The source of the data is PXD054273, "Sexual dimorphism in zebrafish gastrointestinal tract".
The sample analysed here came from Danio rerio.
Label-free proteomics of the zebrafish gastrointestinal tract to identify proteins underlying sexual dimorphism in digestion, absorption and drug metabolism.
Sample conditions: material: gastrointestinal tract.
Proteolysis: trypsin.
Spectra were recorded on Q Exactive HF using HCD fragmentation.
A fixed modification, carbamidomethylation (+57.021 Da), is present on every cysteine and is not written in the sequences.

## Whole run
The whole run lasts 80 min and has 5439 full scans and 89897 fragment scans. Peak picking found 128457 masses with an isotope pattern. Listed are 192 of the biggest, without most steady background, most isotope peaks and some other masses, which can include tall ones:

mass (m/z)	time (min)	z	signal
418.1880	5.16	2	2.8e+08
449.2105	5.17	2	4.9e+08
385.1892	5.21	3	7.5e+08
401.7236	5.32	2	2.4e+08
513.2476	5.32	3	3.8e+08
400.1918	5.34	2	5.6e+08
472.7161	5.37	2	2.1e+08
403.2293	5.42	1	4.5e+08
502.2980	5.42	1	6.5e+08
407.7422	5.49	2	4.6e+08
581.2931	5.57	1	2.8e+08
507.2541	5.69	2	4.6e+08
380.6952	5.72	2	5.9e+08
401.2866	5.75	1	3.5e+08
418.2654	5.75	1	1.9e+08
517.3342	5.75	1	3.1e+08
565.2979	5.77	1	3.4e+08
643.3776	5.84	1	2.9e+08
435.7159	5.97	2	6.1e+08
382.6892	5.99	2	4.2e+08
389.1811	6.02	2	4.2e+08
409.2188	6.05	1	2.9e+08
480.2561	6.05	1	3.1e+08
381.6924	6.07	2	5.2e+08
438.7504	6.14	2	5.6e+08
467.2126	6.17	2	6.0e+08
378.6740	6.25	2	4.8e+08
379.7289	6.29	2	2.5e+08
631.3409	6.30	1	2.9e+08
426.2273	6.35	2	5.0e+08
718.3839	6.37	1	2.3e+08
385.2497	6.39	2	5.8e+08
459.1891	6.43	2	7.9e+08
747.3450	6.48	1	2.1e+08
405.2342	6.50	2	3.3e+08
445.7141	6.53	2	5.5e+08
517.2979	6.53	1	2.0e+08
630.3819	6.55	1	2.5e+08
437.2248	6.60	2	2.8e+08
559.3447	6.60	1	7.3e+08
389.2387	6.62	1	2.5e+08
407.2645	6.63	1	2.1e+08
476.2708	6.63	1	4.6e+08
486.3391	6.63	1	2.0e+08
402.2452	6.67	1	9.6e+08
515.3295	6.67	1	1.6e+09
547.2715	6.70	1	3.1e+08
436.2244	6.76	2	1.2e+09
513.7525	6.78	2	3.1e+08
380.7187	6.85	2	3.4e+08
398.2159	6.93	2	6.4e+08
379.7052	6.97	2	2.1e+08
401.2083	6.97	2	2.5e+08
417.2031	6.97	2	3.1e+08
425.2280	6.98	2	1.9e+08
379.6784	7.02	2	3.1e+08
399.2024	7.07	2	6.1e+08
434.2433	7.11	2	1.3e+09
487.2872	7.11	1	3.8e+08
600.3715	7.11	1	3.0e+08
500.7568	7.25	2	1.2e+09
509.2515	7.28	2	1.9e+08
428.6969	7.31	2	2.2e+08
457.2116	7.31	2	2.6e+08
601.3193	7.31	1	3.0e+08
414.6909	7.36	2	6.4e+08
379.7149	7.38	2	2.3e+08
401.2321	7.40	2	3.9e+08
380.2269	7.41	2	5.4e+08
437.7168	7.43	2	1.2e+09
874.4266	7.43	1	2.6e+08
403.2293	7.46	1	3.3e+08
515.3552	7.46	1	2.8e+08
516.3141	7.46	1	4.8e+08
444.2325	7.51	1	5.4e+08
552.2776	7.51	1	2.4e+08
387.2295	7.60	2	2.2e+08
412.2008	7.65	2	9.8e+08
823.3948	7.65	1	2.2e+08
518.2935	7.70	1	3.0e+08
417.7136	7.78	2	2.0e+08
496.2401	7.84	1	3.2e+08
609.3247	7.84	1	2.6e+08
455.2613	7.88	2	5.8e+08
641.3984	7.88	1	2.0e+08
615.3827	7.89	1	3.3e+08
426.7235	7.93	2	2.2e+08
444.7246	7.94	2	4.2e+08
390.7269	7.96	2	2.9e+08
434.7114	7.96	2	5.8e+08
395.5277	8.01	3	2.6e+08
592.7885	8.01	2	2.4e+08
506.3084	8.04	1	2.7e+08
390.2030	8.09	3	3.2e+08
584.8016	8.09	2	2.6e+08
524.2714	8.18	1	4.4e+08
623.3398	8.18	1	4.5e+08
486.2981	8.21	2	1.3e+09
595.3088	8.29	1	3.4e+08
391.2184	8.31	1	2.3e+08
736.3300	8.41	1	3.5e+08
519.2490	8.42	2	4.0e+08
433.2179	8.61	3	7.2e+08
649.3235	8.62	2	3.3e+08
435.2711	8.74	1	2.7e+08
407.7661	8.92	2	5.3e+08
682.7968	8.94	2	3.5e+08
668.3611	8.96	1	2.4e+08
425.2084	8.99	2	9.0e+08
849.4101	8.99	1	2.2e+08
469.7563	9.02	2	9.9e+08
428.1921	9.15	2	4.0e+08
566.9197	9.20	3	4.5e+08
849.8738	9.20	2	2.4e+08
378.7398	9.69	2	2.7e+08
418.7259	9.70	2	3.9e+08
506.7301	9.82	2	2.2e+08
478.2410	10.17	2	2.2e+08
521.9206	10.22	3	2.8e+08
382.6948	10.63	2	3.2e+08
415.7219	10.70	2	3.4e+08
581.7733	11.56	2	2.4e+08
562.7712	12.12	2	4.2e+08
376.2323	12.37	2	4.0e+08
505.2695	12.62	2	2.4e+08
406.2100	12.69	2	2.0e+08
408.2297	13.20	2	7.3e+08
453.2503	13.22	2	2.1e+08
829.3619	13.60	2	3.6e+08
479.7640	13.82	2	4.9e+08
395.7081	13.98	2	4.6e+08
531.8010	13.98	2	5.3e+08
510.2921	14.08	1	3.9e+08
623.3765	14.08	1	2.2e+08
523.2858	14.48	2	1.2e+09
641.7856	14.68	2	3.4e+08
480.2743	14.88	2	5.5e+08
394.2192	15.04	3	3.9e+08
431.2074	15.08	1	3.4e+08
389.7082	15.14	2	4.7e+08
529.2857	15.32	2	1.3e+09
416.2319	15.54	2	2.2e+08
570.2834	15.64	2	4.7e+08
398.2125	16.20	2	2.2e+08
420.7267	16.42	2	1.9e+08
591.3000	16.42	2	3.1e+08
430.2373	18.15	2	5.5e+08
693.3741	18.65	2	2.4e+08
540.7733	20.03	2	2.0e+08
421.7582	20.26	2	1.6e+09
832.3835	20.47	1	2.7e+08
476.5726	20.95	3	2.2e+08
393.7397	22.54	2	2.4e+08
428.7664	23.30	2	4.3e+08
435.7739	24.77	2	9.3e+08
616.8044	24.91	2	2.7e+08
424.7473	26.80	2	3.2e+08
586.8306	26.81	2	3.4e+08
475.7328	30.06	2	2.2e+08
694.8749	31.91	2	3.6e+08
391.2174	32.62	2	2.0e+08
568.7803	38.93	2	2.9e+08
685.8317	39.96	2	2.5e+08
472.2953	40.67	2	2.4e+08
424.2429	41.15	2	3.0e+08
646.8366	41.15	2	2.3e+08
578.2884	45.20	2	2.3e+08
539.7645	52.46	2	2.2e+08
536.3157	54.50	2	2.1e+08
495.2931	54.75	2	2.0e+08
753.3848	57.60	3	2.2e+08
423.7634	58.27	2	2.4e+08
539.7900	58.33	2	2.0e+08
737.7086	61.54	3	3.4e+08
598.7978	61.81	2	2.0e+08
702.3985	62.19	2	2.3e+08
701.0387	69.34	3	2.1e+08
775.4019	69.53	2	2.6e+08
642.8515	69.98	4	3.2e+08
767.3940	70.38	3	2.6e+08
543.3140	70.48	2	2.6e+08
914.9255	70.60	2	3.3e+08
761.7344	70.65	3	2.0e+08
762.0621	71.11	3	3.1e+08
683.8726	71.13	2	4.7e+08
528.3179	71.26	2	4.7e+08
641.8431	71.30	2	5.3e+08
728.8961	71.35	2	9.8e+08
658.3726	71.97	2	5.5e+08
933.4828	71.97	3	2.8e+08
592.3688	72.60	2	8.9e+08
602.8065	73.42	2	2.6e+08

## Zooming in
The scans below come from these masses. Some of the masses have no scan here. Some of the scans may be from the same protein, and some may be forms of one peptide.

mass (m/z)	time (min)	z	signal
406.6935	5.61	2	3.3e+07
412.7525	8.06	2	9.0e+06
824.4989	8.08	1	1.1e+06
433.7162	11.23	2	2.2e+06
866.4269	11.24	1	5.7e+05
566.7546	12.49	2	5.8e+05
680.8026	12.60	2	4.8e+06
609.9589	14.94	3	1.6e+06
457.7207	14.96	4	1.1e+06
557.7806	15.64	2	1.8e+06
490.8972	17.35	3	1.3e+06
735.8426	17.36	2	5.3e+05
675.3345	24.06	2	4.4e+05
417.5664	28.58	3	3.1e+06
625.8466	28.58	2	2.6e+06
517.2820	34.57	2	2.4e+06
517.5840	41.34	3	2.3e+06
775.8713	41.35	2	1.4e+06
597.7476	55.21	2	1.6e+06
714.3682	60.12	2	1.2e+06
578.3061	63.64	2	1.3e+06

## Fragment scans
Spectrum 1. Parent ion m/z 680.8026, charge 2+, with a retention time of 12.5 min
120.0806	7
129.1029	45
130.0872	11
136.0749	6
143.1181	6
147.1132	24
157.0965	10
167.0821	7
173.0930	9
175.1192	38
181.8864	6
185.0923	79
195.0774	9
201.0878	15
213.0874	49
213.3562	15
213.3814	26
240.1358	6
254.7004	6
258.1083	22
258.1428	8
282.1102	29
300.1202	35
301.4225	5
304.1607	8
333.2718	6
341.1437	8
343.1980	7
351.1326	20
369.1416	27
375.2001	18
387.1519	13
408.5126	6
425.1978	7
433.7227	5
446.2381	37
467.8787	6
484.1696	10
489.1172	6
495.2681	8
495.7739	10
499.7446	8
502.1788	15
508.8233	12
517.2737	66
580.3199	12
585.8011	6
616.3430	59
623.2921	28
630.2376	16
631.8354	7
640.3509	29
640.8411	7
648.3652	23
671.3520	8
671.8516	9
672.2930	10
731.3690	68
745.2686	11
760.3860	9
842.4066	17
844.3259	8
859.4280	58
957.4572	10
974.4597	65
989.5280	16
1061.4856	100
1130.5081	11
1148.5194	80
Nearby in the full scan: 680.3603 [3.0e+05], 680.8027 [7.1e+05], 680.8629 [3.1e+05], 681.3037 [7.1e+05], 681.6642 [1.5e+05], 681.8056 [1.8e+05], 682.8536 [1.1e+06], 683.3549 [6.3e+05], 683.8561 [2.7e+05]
Identified fragments: [(1061.4856, "y10+"), (1148.5194, "y11+"), (185.0923, "a2+"), (731.3690, "y7+"), (517.2737, "y5+"), (974.4597, "y9+"), (616.3430, "y6+"), (859.4280, "y8+"), (213.0874, "b2+"), (175.1192, "y1+"), (446.2381, "y4+"), (300.1202, "b3+"), (282.1102, "b3-H2O+"), (623.2921, "y12++"), (369.1416, "b4-H2O+"), (375.2001, "y3+"), (842.4066, "y8-NH3+"), (630.2376, "b6+"), (201.0878, "int(AE)"), (502.1788, "b5+"), (387.1519, "b4+"), (745.2686, "b7+"), (1130.5081, "y11-H2O+"), (672.2930, "parent-NH3++"), (484.1696, "b5-H2O+"), (173.0930, "int(AE-CO)"), (195.0774, "b2-H2O+"), (304.1607, "y2+"), (844.3259, "b8+")]
Top hit: DPSSDQDVAAAER
Reliability: high, 99%
Alternatives: none found
Source protein: Lactase/phlorizin hydrolase isoform X1 (lct, A0A8M9QKD0)

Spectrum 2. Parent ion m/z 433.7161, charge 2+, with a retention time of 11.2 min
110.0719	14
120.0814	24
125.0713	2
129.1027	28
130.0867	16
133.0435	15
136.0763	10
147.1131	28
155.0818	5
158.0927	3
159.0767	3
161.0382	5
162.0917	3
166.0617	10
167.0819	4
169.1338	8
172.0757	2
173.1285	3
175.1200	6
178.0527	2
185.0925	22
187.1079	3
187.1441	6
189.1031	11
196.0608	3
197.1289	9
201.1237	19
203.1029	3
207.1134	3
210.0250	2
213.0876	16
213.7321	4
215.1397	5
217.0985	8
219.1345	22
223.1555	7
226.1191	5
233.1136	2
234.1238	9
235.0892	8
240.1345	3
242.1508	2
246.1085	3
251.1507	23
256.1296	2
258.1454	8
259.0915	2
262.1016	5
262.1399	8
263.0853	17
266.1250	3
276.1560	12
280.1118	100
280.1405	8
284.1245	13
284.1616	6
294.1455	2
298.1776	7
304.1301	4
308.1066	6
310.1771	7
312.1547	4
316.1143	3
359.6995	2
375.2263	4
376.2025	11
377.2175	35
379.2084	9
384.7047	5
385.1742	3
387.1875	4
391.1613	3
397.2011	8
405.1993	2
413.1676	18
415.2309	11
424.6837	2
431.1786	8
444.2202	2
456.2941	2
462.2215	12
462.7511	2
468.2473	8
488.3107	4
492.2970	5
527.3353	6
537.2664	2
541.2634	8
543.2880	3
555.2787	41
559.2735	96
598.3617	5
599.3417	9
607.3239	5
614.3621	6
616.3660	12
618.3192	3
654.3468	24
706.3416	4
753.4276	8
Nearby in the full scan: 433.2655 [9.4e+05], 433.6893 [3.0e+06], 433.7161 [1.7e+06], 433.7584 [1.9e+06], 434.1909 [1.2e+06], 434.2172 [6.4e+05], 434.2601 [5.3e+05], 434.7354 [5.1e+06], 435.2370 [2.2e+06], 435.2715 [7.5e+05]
Identified fragments: [(555.2787, "y5+"), (129.1027, "y1-H2O+"), (147.1131, "y1+"), (654.3468, "y6+"), (185.0925, "a2+"), (130.0867, "y1-NH3+"), (213.0876, "b2+"), (376.2025, "y7++"), (136.0763, "immonium Y"), (258.1454, "int(VSA)"), (468.2473, "y4+"), (310.1771, "y2+"), (284.1616, "a3+"), (312.1547, "b3+"), (240.1345, "int(VSA-H2O)"), (246.1085, "int(SAS)"), (537.2664, "y5-H2O+"), (294.1455, "b3-H2O+")]
Top hit: DPVSASYK
Reliability: high, 99%
Alternatives: none found
Source protein: Lactase/phlorizin hydrolase isoform X1 (lct, A0A8M9QKD0)

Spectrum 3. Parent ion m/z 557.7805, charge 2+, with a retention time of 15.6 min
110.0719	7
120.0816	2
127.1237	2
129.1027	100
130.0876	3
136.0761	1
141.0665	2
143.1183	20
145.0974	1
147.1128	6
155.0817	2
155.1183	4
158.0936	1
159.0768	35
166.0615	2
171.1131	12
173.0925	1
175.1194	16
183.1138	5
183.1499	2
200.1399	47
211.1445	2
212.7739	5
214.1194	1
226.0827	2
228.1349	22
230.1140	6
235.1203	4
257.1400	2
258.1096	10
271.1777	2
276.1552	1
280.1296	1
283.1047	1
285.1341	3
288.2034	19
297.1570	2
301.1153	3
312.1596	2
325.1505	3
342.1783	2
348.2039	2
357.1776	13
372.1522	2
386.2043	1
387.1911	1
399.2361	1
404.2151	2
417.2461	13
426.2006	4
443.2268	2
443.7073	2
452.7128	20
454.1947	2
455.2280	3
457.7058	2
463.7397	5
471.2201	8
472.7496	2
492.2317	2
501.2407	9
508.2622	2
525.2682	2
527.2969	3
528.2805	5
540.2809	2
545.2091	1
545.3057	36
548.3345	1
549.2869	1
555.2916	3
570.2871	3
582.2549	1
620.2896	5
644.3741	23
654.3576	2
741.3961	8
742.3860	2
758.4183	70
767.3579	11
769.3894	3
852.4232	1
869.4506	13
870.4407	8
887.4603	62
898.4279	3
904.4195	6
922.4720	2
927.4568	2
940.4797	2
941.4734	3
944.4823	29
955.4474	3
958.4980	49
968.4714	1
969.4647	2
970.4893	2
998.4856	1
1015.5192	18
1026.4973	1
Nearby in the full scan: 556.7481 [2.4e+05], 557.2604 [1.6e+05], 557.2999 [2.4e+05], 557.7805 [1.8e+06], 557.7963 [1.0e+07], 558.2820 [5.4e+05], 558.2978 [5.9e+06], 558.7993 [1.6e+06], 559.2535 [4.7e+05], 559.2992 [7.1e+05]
Identified fragments: [(129.1027, "y1-H2O+"), (452.7128, "y7++"), (767.3579, "y6+"), (501.2407, "y8++"), (110.0719, "immonium H"), (904.4195, "y7+"), (147.1128, "y1+"), (620.2896, "y5+"), (130.0876, "y1-NH3+"), (443.7073, "y7-H2O++"), (120.0816, "immonium F"), (183.1499, "a2+"), (404.2151, "y3+"), (348.2039, "b3+"), (211.1445, "b2+"), (492.2317, "y8-H2O++"), (387.1911, "y3-NH3+"), (386.2043, "y3-H2O+"), (276.1552, "y2+")]
Top hit: LPHFTDQEK
Reliability: fairly high, 90%
Alternatives: none found
Source protein: a variant or close relative of Lactase/phlorizin hydrolase isoform X1 (lct, A0A8M9QKD0)

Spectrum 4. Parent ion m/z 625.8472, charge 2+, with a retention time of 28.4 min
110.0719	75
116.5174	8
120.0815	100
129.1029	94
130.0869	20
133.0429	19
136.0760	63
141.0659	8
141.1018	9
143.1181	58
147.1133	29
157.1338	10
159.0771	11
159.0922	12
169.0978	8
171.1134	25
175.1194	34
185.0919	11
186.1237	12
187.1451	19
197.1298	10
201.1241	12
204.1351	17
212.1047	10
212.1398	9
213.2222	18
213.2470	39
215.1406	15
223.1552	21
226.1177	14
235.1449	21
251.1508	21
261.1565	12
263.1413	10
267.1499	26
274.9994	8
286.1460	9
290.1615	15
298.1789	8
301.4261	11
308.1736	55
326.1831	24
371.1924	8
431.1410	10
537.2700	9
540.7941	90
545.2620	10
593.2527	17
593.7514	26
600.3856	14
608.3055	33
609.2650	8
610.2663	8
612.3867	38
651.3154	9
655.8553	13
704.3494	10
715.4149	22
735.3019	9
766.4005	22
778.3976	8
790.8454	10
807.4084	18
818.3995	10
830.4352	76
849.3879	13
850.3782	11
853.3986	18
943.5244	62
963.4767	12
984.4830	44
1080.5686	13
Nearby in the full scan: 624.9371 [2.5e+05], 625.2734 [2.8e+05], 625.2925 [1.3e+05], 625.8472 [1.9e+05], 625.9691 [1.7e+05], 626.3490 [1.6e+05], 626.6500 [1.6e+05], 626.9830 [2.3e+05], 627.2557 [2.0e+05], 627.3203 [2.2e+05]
Identified fragments: [(540.7941, "y9++"), (830.4352, "y7+"), (110.0719, "immonium H"), (943.5244, "y8+"), (143.1181, "a2+"), (308.1736, "b3+"), (175.1194, "y1+"), (171.1134, "b2+"), (715.4149, "y6+"), (290.1615, "b3-H2O+"), (600.3856, "y5+"), (1080.5686, "y9+"), (651.3154, "b6+")]
Top hit: AVHLDDVVVQR
Reliability: high, 99%
Alternatives: none found
Source protein: Lactase/phlorizin hydrolase isoform X1 (lct, A0A8M9QKD0)

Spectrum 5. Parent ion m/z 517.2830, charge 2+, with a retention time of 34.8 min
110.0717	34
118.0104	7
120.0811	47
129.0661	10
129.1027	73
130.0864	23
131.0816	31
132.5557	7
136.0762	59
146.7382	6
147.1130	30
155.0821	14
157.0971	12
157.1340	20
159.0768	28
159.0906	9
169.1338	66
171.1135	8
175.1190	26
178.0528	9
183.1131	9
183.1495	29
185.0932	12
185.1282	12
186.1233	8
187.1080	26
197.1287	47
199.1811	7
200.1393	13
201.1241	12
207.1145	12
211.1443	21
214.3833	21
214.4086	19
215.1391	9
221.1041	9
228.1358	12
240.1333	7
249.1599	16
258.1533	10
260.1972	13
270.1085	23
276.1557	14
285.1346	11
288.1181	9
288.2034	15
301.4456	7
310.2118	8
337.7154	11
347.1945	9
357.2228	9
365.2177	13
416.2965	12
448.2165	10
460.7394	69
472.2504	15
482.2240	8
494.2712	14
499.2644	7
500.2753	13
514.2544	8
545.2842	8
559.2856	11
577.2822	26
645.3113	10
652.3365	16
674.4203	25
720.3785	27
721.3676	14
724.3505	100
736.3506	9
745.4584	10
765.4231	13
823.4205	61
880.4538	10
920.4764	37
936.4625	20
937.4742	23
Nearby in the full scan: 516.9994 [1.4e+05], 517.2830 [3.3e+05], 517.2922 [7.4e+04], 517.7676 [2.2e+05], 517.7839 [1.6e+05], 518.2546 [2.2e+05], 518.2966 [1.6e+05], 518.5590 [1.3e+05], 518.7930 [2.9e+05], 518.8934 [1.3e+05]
Identified fragments: [(724.3505, "y6+"), (129.1027, "y1-H2O+"), (460.7394, "y8++"), (823.4205, "y7+"), (120.0811, "immonium F"), (920.4764, "y8+"), (147.1130, "y1+"), (183.1495, "a2+"), (577.2822, "y5+"), (130.0864, "y1-NH3+"), (211.1443, "b2+"), (276.1557, "y2+"), (347.1945, "y3+"), (310.2118, "b3+")]
Top hit: LPVFTEAEK
Reliability: high, 99%
Alternatives: none found
Source protein: Lactase/phlorizin hydrolase isoform X1 (lct, A0A8M9QKD0)

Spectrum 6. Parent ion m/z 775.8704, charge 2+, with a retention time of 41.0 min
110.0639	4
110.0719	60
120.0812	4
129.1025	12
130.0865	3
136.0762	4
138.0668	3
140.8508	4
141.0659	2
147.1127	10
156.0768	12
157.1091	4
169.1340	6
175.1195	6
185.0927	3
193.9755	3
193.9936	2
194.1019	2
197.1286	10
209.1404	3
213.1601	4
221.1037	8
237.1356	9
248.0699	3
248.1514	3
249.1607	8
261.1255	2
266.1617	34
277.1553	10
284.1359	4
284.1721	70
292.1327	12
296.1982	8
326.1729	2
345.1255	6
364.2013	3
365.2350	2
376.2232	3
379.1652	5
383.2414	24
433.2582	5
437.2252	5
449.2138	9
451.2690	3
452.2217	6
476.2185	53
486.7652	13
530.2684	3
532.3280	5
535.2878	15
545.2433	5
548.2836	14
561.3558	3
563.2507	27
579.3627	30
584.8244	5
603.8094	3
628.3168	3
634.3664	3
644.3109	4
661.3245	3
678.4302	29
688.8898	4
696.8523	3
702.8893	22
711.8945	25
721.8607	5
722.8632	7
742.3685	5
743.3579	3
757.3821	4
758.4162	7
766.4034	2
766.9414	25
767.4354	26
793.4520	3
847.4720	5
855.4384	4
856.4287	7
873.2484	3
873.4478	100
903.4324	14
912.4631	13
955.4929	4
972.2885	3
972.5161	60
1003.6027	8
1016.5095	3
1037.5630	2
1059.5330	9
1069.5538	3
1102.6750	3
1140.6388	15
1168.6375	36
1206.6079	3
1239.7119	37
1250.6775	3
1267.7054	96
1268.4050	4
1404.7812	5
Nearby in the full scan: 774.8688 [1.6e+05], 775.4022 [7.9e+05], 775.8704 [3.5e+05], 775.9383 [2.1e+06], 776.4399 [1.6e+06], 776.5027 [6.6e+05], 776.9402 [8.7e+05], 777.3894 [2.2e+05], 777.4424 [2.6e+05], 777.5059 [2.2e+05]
Identified fragments: [(110.0719, "immonium H"), (912.4631, "y8+"), (1059.5330, "y9+"), (175.1195, "y1+"), (742.3685, "y6+"), (157.1091, "y1-H2O+"), (120.0812, "immonium F"), (855.4384, "y7+"), (1206.6079, "y10+"), (628.3168, "y5+"), (603.8094, "y10++"), (661.3245, "y11++"), (530.2684, "y9++"), (141.0659, "b2-H2O+")]
Top hit: GTADFFGLNHQTSR
Reliability: fairly high, 90%
Alternatives: none found
Source protein: Lactase/phlorizin hydrolase isoform X1 (lct, A0A8M9QKD0)
Probably co-isolated: RYEVPIDVPVVHK (2+, m/z 775.94): y1+ 147.1127, y2+ 284.1721, y3+ 383.2414, b3+ 449.2138, b4+ 548.2836, y5+ 579.3627, y6+ 678.4302, b6+ 758.4162, b7+ 873.4478, b8+ 972.5161, b10+ 1168.6375, b11+ 1267.7054

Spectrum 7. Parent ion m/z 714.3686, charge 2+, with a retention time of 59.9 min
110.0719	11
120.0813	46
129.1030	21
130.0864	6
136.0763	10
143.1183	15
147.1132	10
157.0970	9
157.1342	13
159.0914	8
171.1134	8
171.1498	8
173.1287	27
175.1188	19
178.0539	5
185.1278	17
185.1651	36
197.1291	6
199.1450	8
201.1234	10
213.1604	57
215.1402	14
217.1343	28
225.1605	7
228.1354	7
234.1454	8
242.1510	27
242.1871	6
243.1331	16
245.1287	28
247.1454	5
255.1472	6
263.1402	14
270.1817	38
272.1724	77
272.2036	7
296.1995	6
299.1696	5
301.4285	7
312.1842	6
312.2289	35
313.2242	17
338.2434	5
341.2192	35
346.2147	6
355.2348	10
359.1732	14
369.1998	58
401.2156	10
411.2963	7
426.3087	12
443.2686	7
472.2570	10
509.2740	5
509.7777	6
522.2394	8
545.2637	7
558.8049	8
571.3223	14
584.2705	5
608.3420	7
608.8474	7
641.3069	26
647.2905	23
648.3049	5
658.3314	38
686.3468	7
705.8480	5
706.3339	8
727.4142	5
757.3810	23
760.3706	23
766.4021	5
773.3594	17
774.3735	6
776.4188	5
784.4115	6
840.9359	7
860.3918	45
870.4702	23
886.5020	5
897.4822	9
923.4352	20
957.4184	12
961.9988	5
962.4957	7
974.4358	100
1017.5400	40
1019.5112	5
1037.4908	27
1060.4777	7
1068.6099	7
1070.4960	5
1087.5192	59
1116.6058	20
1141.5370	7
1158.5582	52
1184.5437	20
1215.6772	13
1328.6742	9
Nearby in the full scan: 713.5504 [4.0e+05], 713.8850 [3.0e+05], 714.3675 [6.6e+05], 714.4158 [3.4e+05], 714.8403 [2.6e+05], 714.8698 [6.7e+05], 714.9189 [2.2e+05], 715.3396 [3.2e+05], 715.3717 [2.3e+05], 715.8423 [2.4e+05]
Identified fragments: [(974.4358, "y8+"), (272.1724, "y2+"), (1087.5192, "y9+"), (1158.5582, "y10+"), (860.3918, "y7+"), (658.3314, "y5+"), (270.1817, "b3+"), (341.2192, "b4+"), (242.1510, "int(GIA)"), (641.3069, "y5-NH3+"), (129.1030, "a2+"), (175.1188, "y1+"), (773.3594, "y6+"), (313.2242, "a4+"), (472.2570, "y4+"), (401.2156, "y3+"), (355.2348, "int(GIAL)"), (157.0970, "b2+"), (1328.6742, "y12+"), (159.0914, "immonium W"), (1141.5370, "y10-NH3+"), (255.1472, "y2-NH3+"), (242.1871, "a3+"), (1070.4960, "y9-NH3+"), (299.1696, "int(ALN)")]
Top hit: VGIALNSDWAEPR
Reliability: high, 99%
Alternatives: none found
Source protein: Lactase/phlorizin hydrolase isoform X1 (lct, A0A8M9QKD0)

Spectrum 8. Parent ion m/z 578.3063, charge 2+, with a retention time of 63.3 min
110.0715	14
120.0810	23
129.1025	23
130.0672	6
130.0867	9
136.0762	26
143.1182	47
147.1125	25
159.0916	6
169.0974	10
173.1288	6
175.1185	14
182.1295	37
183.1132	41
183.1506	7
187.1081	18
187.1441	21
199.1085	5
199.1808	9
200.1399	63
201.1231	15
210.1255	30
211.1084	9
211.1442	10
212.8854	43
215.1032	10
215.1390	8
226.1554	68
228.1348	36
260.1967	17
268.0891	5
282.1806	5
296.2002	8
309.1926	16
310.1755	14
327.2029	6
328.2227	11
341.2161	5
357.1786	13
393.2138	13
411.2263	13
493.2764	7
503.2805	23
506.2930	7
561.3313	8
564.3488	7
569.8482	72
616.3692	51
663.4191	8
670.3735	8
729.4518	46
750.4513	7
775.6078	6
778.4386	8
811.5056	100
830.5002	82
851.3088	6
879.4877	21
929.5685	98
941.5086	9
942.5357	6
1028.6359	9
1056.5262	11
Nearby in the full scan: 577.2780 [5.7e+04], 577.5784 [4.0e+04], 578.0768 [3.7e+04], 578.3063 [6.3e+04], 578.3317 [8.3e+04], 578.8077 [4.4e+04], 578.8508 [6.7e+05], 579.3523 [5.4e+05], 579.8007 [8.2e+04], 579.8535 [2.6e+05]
Identified fragments: [(136.0762, "immonium Y"), (187.1081, "a2+"), (175.1185, "y1+"), (1056.5262, "y8+"), (215.1032, "b2+"), (941.5086, "y7+"), (778.4386, "y6+"), (663.4191, "y5+"), (564.3488, "y4+")]
Top hit: VDYDVYLLR
Reliability: fairly high, 90%
Alternatives: none found
Source protein: Lactase/phlorizin hydrolase isoform X1 (lct, A0A8M9QKD0)
Probably co-isolated: QVVTLLNELK (2+, m/z 578.85): y1+ 147.1125, b2+ 228.1348, y2+ 260.1967, b3+ 327.2029, y4+ 503.2805, y5+ 616.3692, y6+ 729.4518, y7+ 830.5002, y8+ 929.5685, y9+ 1028.6359

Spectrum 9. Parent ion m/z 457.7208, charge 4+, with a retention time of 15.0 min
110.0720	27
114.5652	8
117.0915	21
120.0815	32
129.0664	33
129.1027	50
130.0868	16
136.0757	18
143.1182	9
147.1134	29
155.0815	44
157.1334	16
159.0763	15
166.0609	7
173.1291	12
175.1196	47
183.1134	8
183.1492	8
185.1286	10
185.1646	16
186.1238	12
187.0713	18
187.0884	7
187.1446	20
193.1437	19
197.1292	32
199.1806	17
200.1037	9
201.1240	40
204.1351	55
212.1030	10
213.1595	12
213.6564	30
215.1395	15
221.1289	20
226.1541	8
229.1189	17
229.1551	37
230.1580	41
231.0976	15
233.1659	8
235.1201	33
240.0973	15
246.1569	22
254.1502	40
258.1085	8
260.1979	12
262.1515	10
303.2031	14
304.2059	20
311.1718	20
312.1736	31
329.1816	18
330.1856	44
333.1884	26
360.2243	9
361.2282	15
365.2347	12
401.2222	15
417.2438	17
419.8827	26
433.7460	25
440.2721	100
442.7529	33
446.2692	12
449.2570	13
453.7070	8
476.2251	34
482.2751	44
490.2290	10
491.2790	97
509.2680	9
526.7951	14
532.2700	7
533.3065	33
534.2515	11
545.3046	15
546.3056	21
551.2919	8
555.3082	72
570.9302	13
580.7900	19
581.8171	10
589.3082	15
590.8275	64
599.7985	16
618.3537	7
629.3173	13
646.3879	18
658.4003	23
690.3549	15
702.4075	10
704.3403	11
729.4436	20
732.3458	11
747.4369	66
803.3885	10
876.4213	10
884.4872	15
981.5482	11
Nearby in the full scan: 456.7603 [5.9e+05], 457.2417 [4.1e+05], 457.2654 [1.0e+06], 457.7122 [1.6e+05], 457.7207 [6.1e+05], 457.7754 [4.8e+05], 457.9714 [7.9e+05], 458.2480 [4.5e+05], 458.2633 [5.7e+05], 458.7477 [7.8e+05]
Identified fragments: [(175.1196, "y1+"), (201.1240, "a2+"), (476.2251, "y3+"), (110.0720, "immonium H"), (229.1189, "b2+"), (599.7985, "y10++"), (589.3082, "y4+"), (690.3549, "y5+"), (876.4213, "y7+")]
Top hit: VEGGSAEHGKGETIWDR
Reliability: fairly high, 90%
Alternatives: none found
Source protein: Lactase/phlorizin hydrolase isoform X1 (lct, A0A8M9QKD0)

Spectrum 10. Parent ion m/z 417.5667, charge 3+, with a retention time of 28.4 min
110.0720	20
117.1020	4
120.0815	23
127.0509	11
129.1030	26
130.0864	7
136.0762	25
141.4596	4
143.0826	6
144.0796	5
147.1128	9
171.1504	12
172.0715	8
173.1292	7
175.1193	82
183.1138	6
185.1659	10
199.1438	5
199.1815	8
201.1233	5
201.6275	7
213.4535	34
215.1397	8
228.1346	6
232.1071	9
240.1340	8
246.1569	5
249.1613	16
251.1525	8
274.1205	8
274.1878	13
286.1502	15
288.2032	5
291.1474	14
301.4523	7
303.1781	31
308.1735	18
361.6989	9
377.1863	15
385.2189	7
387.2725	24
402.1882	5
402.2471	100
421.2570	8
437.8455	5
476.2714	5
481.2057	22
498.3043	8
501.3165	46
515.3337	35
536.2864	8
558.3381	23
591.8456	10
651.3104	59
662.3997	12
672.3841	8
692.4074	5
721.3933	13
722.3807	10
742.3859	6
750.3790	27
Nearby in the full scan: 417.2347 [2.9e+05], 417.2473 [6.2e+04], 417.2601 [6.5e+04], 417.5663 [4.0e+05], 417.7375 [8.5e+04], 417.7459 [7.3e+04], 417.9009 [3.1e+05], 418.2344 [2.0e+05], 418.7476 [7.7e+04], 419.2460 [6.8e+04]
Same neutral mass as scan 4, in a different charge state and at about the same time. Shared peaks include that scan's b3+, b6+ and y1+.
Identified fragments: [(402.2471, "y3+"), (175.1193, "y1+"), (651.3104, "b6+"), (501.3165, "y4+"), (303.1781, "y2+"), (750.3790, "b7+"), (481.2057, "int(HLDD)"), (110.0720, "immonium H"), (308.1735, "b3+"), (286.1502, "y2-NH3+"), (171.1504, "int(VV-CO)"), (722.3807, "a7+"), (536.2864, "b5+"), (251.1525, "int(HL)"), (421.2570, "b4+"), (201.6275, "y3++"), (385.2189, "y3-NH3+"), (228.1346, "int(VQ)"), (199.1438, "int(VV)")]
Top hit: AVHLDDVVVQR
Reliability: high, 99%
Alternatives: none found
Source protein: Lactase/phlorizin hydrolase isoform X1 (lct, A0A8M9QKD0)

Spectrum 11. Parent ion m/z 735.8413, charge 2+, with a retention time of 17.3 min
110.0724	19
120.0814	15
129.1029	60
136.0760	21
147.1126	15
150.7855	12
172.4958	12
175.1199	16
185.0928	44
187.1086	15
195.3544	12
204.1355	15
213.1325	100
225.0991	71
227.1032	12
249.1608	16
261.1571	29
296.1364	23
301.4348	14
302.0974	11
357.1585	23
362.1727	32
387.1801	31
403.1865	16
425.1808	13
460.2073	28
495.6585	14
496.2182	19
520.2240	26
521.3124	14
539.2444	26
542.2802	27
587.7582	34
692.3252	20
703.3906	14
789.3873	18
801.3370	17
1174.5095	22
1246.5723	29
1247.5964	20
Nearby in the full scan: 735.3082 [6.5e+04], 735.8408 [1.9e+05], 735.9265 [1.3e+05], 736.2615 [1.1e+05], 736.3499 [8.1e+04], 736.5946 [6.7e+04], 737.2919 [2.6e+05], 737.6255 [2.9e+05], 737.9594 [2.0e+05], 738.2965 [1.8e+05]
Identified fragments: [(225.0991, "b2+"), (129.1029, "y1-H2O+"), (1246.5723, "y10+"), (539.2444, "y4+"), (296.1364, "b3+"), (136.0760, "immonium Y"), (692.3252, "y11++"), (110.0724, "immonium H"), (496.2182, "b5+"), (789.3873, "y6+"), (801.3370, "b7-H2O+"), (147.1126, "y1+"), (425.1808, "b4+")]
Top hit: SHAEAWHIYNDK
Reliability: high, 99%
Alternatives: none found
Source protein: Lactase/phlorizin hydrolase isoform X1 (lct, A0A8M9QKD0)

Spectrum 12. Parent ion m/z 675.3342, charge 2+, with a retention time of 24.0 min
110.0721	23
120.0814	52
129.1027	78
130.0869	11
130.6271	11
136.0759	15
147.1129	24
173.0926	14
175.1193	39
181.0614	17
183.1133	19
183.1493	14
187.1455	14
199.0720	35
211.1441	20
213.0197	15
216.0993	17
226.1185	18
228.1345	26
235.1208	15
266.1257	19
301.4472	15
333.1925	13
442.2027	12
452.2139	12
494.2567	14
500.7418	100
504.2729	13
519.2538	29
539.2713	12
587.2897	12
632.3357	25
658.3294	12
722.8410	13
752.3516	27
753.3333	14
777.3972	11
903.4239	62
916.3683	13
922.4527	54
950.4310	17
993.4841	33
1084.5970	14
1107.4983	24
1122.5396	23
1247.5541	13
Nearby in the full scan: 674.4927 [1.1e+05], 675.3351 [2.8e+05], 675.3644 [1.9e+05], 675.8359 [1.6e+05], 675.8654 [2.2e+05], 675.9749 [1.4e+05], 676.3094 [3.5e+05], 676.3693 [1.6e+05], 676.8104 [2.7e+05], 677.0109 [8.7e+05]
Identified fragments: [(922.4527, "y7+"), (175.1193, "y1+"), (993.4841, "y8+"), (752.3516, "y5+"), (228.1345, "b2+"), (1122.5396, "y9+"), (110.0721, "immonium H"), (136.0759, "immonium Y")]
Top hit: INEAGLNYYHR
Reliability: medium, 80%
Alternatives: none found
Source protein: a variant or close relative of Lactase/phlorizin hydrolase isoform X1 (lct, A0A8M9QKD0), if the peptide is right

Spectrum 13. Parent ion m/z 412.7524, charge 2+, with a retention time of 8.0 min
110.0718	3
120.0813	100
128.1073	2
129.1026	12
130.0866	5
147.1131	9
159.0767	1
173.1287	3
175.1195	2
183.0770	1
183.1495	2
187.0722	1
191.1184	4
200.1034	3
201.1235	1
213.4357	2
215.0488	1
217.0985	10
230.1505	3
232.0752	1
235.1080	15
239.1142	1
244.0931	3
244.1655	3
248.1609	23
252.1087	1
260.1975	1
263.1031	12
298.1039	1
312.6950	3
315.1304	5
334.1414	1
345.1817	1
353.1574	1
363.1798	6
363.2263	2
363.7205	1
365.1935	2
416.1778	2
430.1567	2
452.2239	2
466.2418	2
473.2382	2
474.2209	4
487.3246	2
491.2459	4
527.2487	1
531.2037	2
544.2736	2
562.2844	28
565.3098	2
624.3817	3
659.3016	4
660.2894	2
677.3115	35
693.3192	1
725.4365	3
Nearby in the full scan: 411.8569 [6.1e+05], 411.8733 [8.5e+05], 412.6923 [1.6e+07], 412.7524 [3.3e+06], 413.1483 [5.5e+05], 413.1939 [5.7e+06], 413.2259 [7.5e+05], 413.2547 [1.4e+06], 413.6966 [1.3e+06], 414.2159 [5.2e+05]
Identified fragments: [(129.1026, "y1-H2O+"), (147.1131, "y1+"), (130.0866, "y1-NH3+"), (624.3817, "y5+"), (312.6950, "y5++"), (173.1287, "a2+"), (244.1655, "y4++"), (725.4365, "y6+"), (110.0718, "immonium H"), (565.3098, "b5+"), (487.3246, "y4+"), (452.2239, "b4+"), (201.1235, "b2+"), (260.1975, "y2+")]
Top hit: VTHNILK
Reliability: fairly high, 90%
Alternatives: none found
Source protein: Lactase/phlorizin hydrolase isoform X1 (lct, A0A8M9QKD0)

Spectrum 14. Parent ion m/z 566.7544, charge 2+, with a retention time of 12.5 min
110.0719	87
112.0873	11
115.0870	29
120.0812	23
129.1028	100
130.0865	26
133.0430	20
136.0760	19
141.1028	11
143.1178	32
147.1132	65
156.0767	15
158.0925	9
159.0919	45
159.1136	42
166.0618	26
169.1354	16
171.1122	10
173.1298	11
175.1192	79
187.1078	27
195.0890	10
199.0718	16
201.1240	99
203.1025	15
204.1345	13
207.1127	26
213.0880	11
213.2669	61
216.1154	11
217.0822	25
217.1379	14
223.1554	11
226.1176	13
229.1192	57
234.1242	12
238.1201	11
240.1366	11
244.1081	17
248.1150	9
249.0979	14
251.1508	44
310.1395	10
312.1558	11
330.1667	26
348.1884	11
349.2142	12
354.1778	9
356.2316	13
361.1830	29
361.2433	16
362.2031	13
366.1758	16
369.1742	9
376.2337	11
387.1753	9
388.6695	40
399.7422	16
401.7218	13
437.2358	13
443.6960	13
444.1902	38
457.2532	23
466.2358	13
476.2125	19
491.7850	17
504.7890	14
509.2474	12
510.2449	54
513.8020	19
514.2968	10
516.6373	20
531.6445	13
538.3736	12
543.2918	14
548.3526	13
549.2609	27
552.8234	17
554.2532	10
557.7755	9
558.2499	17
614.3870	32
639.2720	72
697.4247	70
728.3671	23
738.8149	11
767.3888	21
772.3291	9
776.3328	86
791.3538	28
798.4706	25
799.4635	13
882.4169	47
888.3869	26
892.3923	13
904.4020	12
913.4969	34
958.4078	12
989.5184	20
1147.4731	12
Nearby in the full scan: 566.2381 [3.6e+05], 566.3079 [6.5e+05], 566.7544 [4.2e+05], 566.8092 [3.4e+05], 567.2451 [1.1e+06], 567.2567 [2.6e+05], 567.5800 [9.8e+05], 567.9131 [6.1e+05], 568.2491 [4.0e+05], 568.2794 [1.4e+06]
Identified fragments: [(201.1240, "a2+"), (110.0719, "immonium H"), (776.3328, "y6+"), (175.1192, "y1+"), (639.2720, "y5+"), (229.1192, "b2+"), (388.6695, "y6++"), (444.1902, "y7-NH3++"), (361.1830, "y3+"), (476.2125, "y4+"), (136.0760, "immonium Y"), (558.2499, "parent-NH3++"), (443.6960, "y7-H2O++"), (904.4020, "y7+"), (509.2474, "y8++"), (958.4078, "b8+"), (112.0873, "immonium R-NH3"), (158.0925, "y1-NH3+"), (772.3291, "b6+")]
Top hit: DLQHYDADR
Reliability: high, 99%
Alternatives: none found
Source protein: a variant or close relative of Lactase/phlorizin hydrolase isoform X1 (lct, A0A8M9QKD0)

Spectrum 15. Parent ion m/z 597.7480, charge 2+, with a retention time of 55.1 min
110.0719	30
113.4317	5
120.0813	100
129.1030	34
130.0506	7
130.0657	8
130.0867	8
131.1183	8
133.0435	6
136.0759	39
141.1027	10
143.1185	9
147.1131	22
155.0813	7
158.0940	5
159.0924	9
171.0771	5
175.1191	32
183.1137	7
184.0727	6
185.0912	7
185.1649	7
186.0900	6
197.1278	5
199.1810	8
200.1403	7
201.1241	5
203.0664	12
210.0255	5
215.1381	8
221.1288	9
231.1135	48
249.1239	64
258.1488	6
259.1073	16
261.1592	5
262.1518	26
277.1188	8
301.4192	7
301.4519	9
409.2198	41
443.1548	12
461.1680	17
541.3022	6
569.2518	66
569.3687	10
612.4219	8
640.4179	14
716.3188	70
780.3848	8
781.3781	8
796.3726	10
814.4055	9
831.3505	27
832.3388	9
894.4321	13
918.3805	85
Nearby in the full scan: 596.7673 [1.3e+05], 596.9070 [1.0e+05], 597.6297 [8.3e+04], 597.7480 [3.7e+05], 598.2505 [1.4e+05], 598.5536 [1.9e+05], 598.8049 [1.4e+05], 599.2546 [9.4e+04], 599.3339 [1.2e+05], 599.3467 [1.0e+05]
Identified fragments: [(120.0813, "immonium F"), (918.3805, "y7+"), (716.3188, "y5+"), (569.2518, "y4+"), (249.1239, "a2+"), (409.2198, "y3+"), (175.1191, "y1+"), (831.3505, "y6+"), (262.1518, "y2+"), (461.1680, "b4-H2O+"), (259.1073, "b2-H2O+"), (203.0664, "int(SD)"), (277.1188, "b2+"), (133.0435, "immonium C(cam)"), (158.0940, "y1-NH3+")]
Top hit: EFSDFCFSR
Reliability: high, 99%
Alternatives: none found
Source protein: Lactase/phlorizin hydrolase isoform X1 (lct, A0A8M9QKD0)

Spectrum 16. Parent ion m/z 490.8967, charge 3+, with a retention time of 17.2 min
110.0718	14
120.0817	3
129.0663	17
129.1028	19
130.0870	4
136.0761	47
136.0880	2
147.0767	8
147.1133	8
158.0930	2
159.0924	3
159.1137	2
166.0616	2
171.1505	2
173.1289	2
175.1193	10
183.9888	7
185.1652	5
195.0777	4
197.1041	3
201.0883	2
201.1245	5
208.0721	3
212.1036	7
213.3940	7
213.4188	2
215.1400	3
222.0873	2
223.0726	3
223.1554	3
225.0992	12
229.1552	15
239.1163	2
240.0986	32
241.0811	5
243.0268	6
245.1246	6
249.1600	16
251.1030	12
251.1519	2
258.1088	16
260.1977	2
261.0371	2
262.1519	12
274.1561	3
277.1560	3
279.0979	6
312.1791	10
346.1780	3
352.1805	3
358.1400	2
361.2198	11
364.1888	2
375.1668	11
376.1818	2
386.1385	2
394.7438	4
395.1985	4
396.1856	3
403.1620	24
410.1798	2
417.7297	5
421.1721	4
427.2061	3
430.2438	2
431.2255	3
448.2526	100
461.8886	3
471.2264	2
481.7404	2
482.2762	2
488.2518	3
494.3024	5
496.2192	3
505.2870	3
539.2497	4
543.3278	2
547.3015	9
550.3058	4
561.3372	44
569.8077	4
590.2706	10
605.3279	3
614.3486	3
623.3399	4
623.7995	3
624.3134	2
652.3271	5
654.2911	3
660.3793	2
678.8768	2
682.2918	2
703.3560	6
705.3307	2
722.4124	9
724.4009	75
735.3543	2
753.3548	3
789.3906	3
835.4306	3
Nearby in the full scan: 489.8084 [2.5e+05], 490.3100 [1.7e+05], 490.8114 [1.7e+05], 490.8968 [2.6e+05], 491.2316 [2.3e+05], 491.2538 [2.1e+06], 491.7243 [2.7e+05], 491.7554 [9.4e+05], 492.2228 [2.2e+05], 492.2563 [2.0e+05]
Same neutral mass as scan 11, at another charge and at about the same time. The peaks in common include scan 11's b2+, b5+, y1+, y4+ and y6+.
Identified fragments: [(136.0761, "immonium Y"), (129.1028, "y1-H2O+"), (110.0718, "immonium H"), (225.0992, "b2+"), (147.1133, "y1+"), (652.3271, "y5+"), (539.2497, "y4+"), (130.0870, "y1-NH3+"), (395.1985, "y6++"), (623.7995, "y10++"), (496.2192, "b5+"), (789.3906, "y6+"), (197.1041, "a2+"), (159.0924, "immonium W"), (461.8886, "y11+++"), (410.1798, "b7++"), (682.2918, "b6+"), (376.1818, "y3+")]
Top hit: SHAEAWHIYNDK
Reliability: high, 99%
Alternatives: none found
Source protein: Lactase/phlorizin hydrolase isoform X1 (lct, A0A8M9QKD0)

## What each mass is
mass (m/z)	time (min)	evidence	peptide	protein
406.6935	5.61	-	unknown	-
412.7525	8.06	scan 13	VTHNILK	lct
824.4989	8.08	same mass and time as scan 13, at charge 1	VTHNILK	lct
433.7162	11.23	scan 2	DPVSASYK	lct
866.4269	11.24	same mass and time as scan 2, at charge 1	DPVSASYK	lct
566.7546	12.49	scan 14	DLQHYDADR	a variant or close relative of lct
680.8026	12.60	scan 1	DPSSDQDVAAAER	lct
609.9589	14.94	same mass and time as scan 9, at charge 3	VEGGSAEHGKGETIWDR	lct
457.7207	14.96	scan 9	VEGGSAEHGKGETIWDR	lct
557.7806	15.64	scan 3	LPHFTDQEK	a variant or close relative of lct
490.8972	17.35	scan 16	SHAEAWHIYNDK	lct
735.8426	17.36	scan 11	SHAEAWHIYNDK	lct
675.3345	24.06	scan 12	INEAGLNYYHR (uncertain)	a variant or close relative of lct, if the peptide is right
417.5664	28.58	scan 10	AVHLDDVVVQR	lct
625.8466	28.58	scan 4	AVHLDDVVVQR	lct
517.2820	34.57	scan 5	LPVFTEAEK	lct
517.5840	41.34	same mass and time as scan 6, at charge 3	GTADFFGLNHQTSR	lct
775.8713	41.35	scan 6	GTADFFGLNHQTSR	lct
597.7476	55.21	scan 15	EFSDFCFSR	lct
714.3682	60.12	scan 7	VGIALNSDWAEPR	lct
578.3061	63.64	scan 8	VDYDVYLLR	lct

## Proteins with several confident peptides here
- Scans 1, 2, 3, 4, 5, 6, 7, 8, 9, 10, 11, 13, 14, 15 and 16: 13 peptides of Lactase/phlorizin hydrolase isoform X1 (lct, A0A8M9QKD0) or of its close relatives. Scan 12 may belong here too.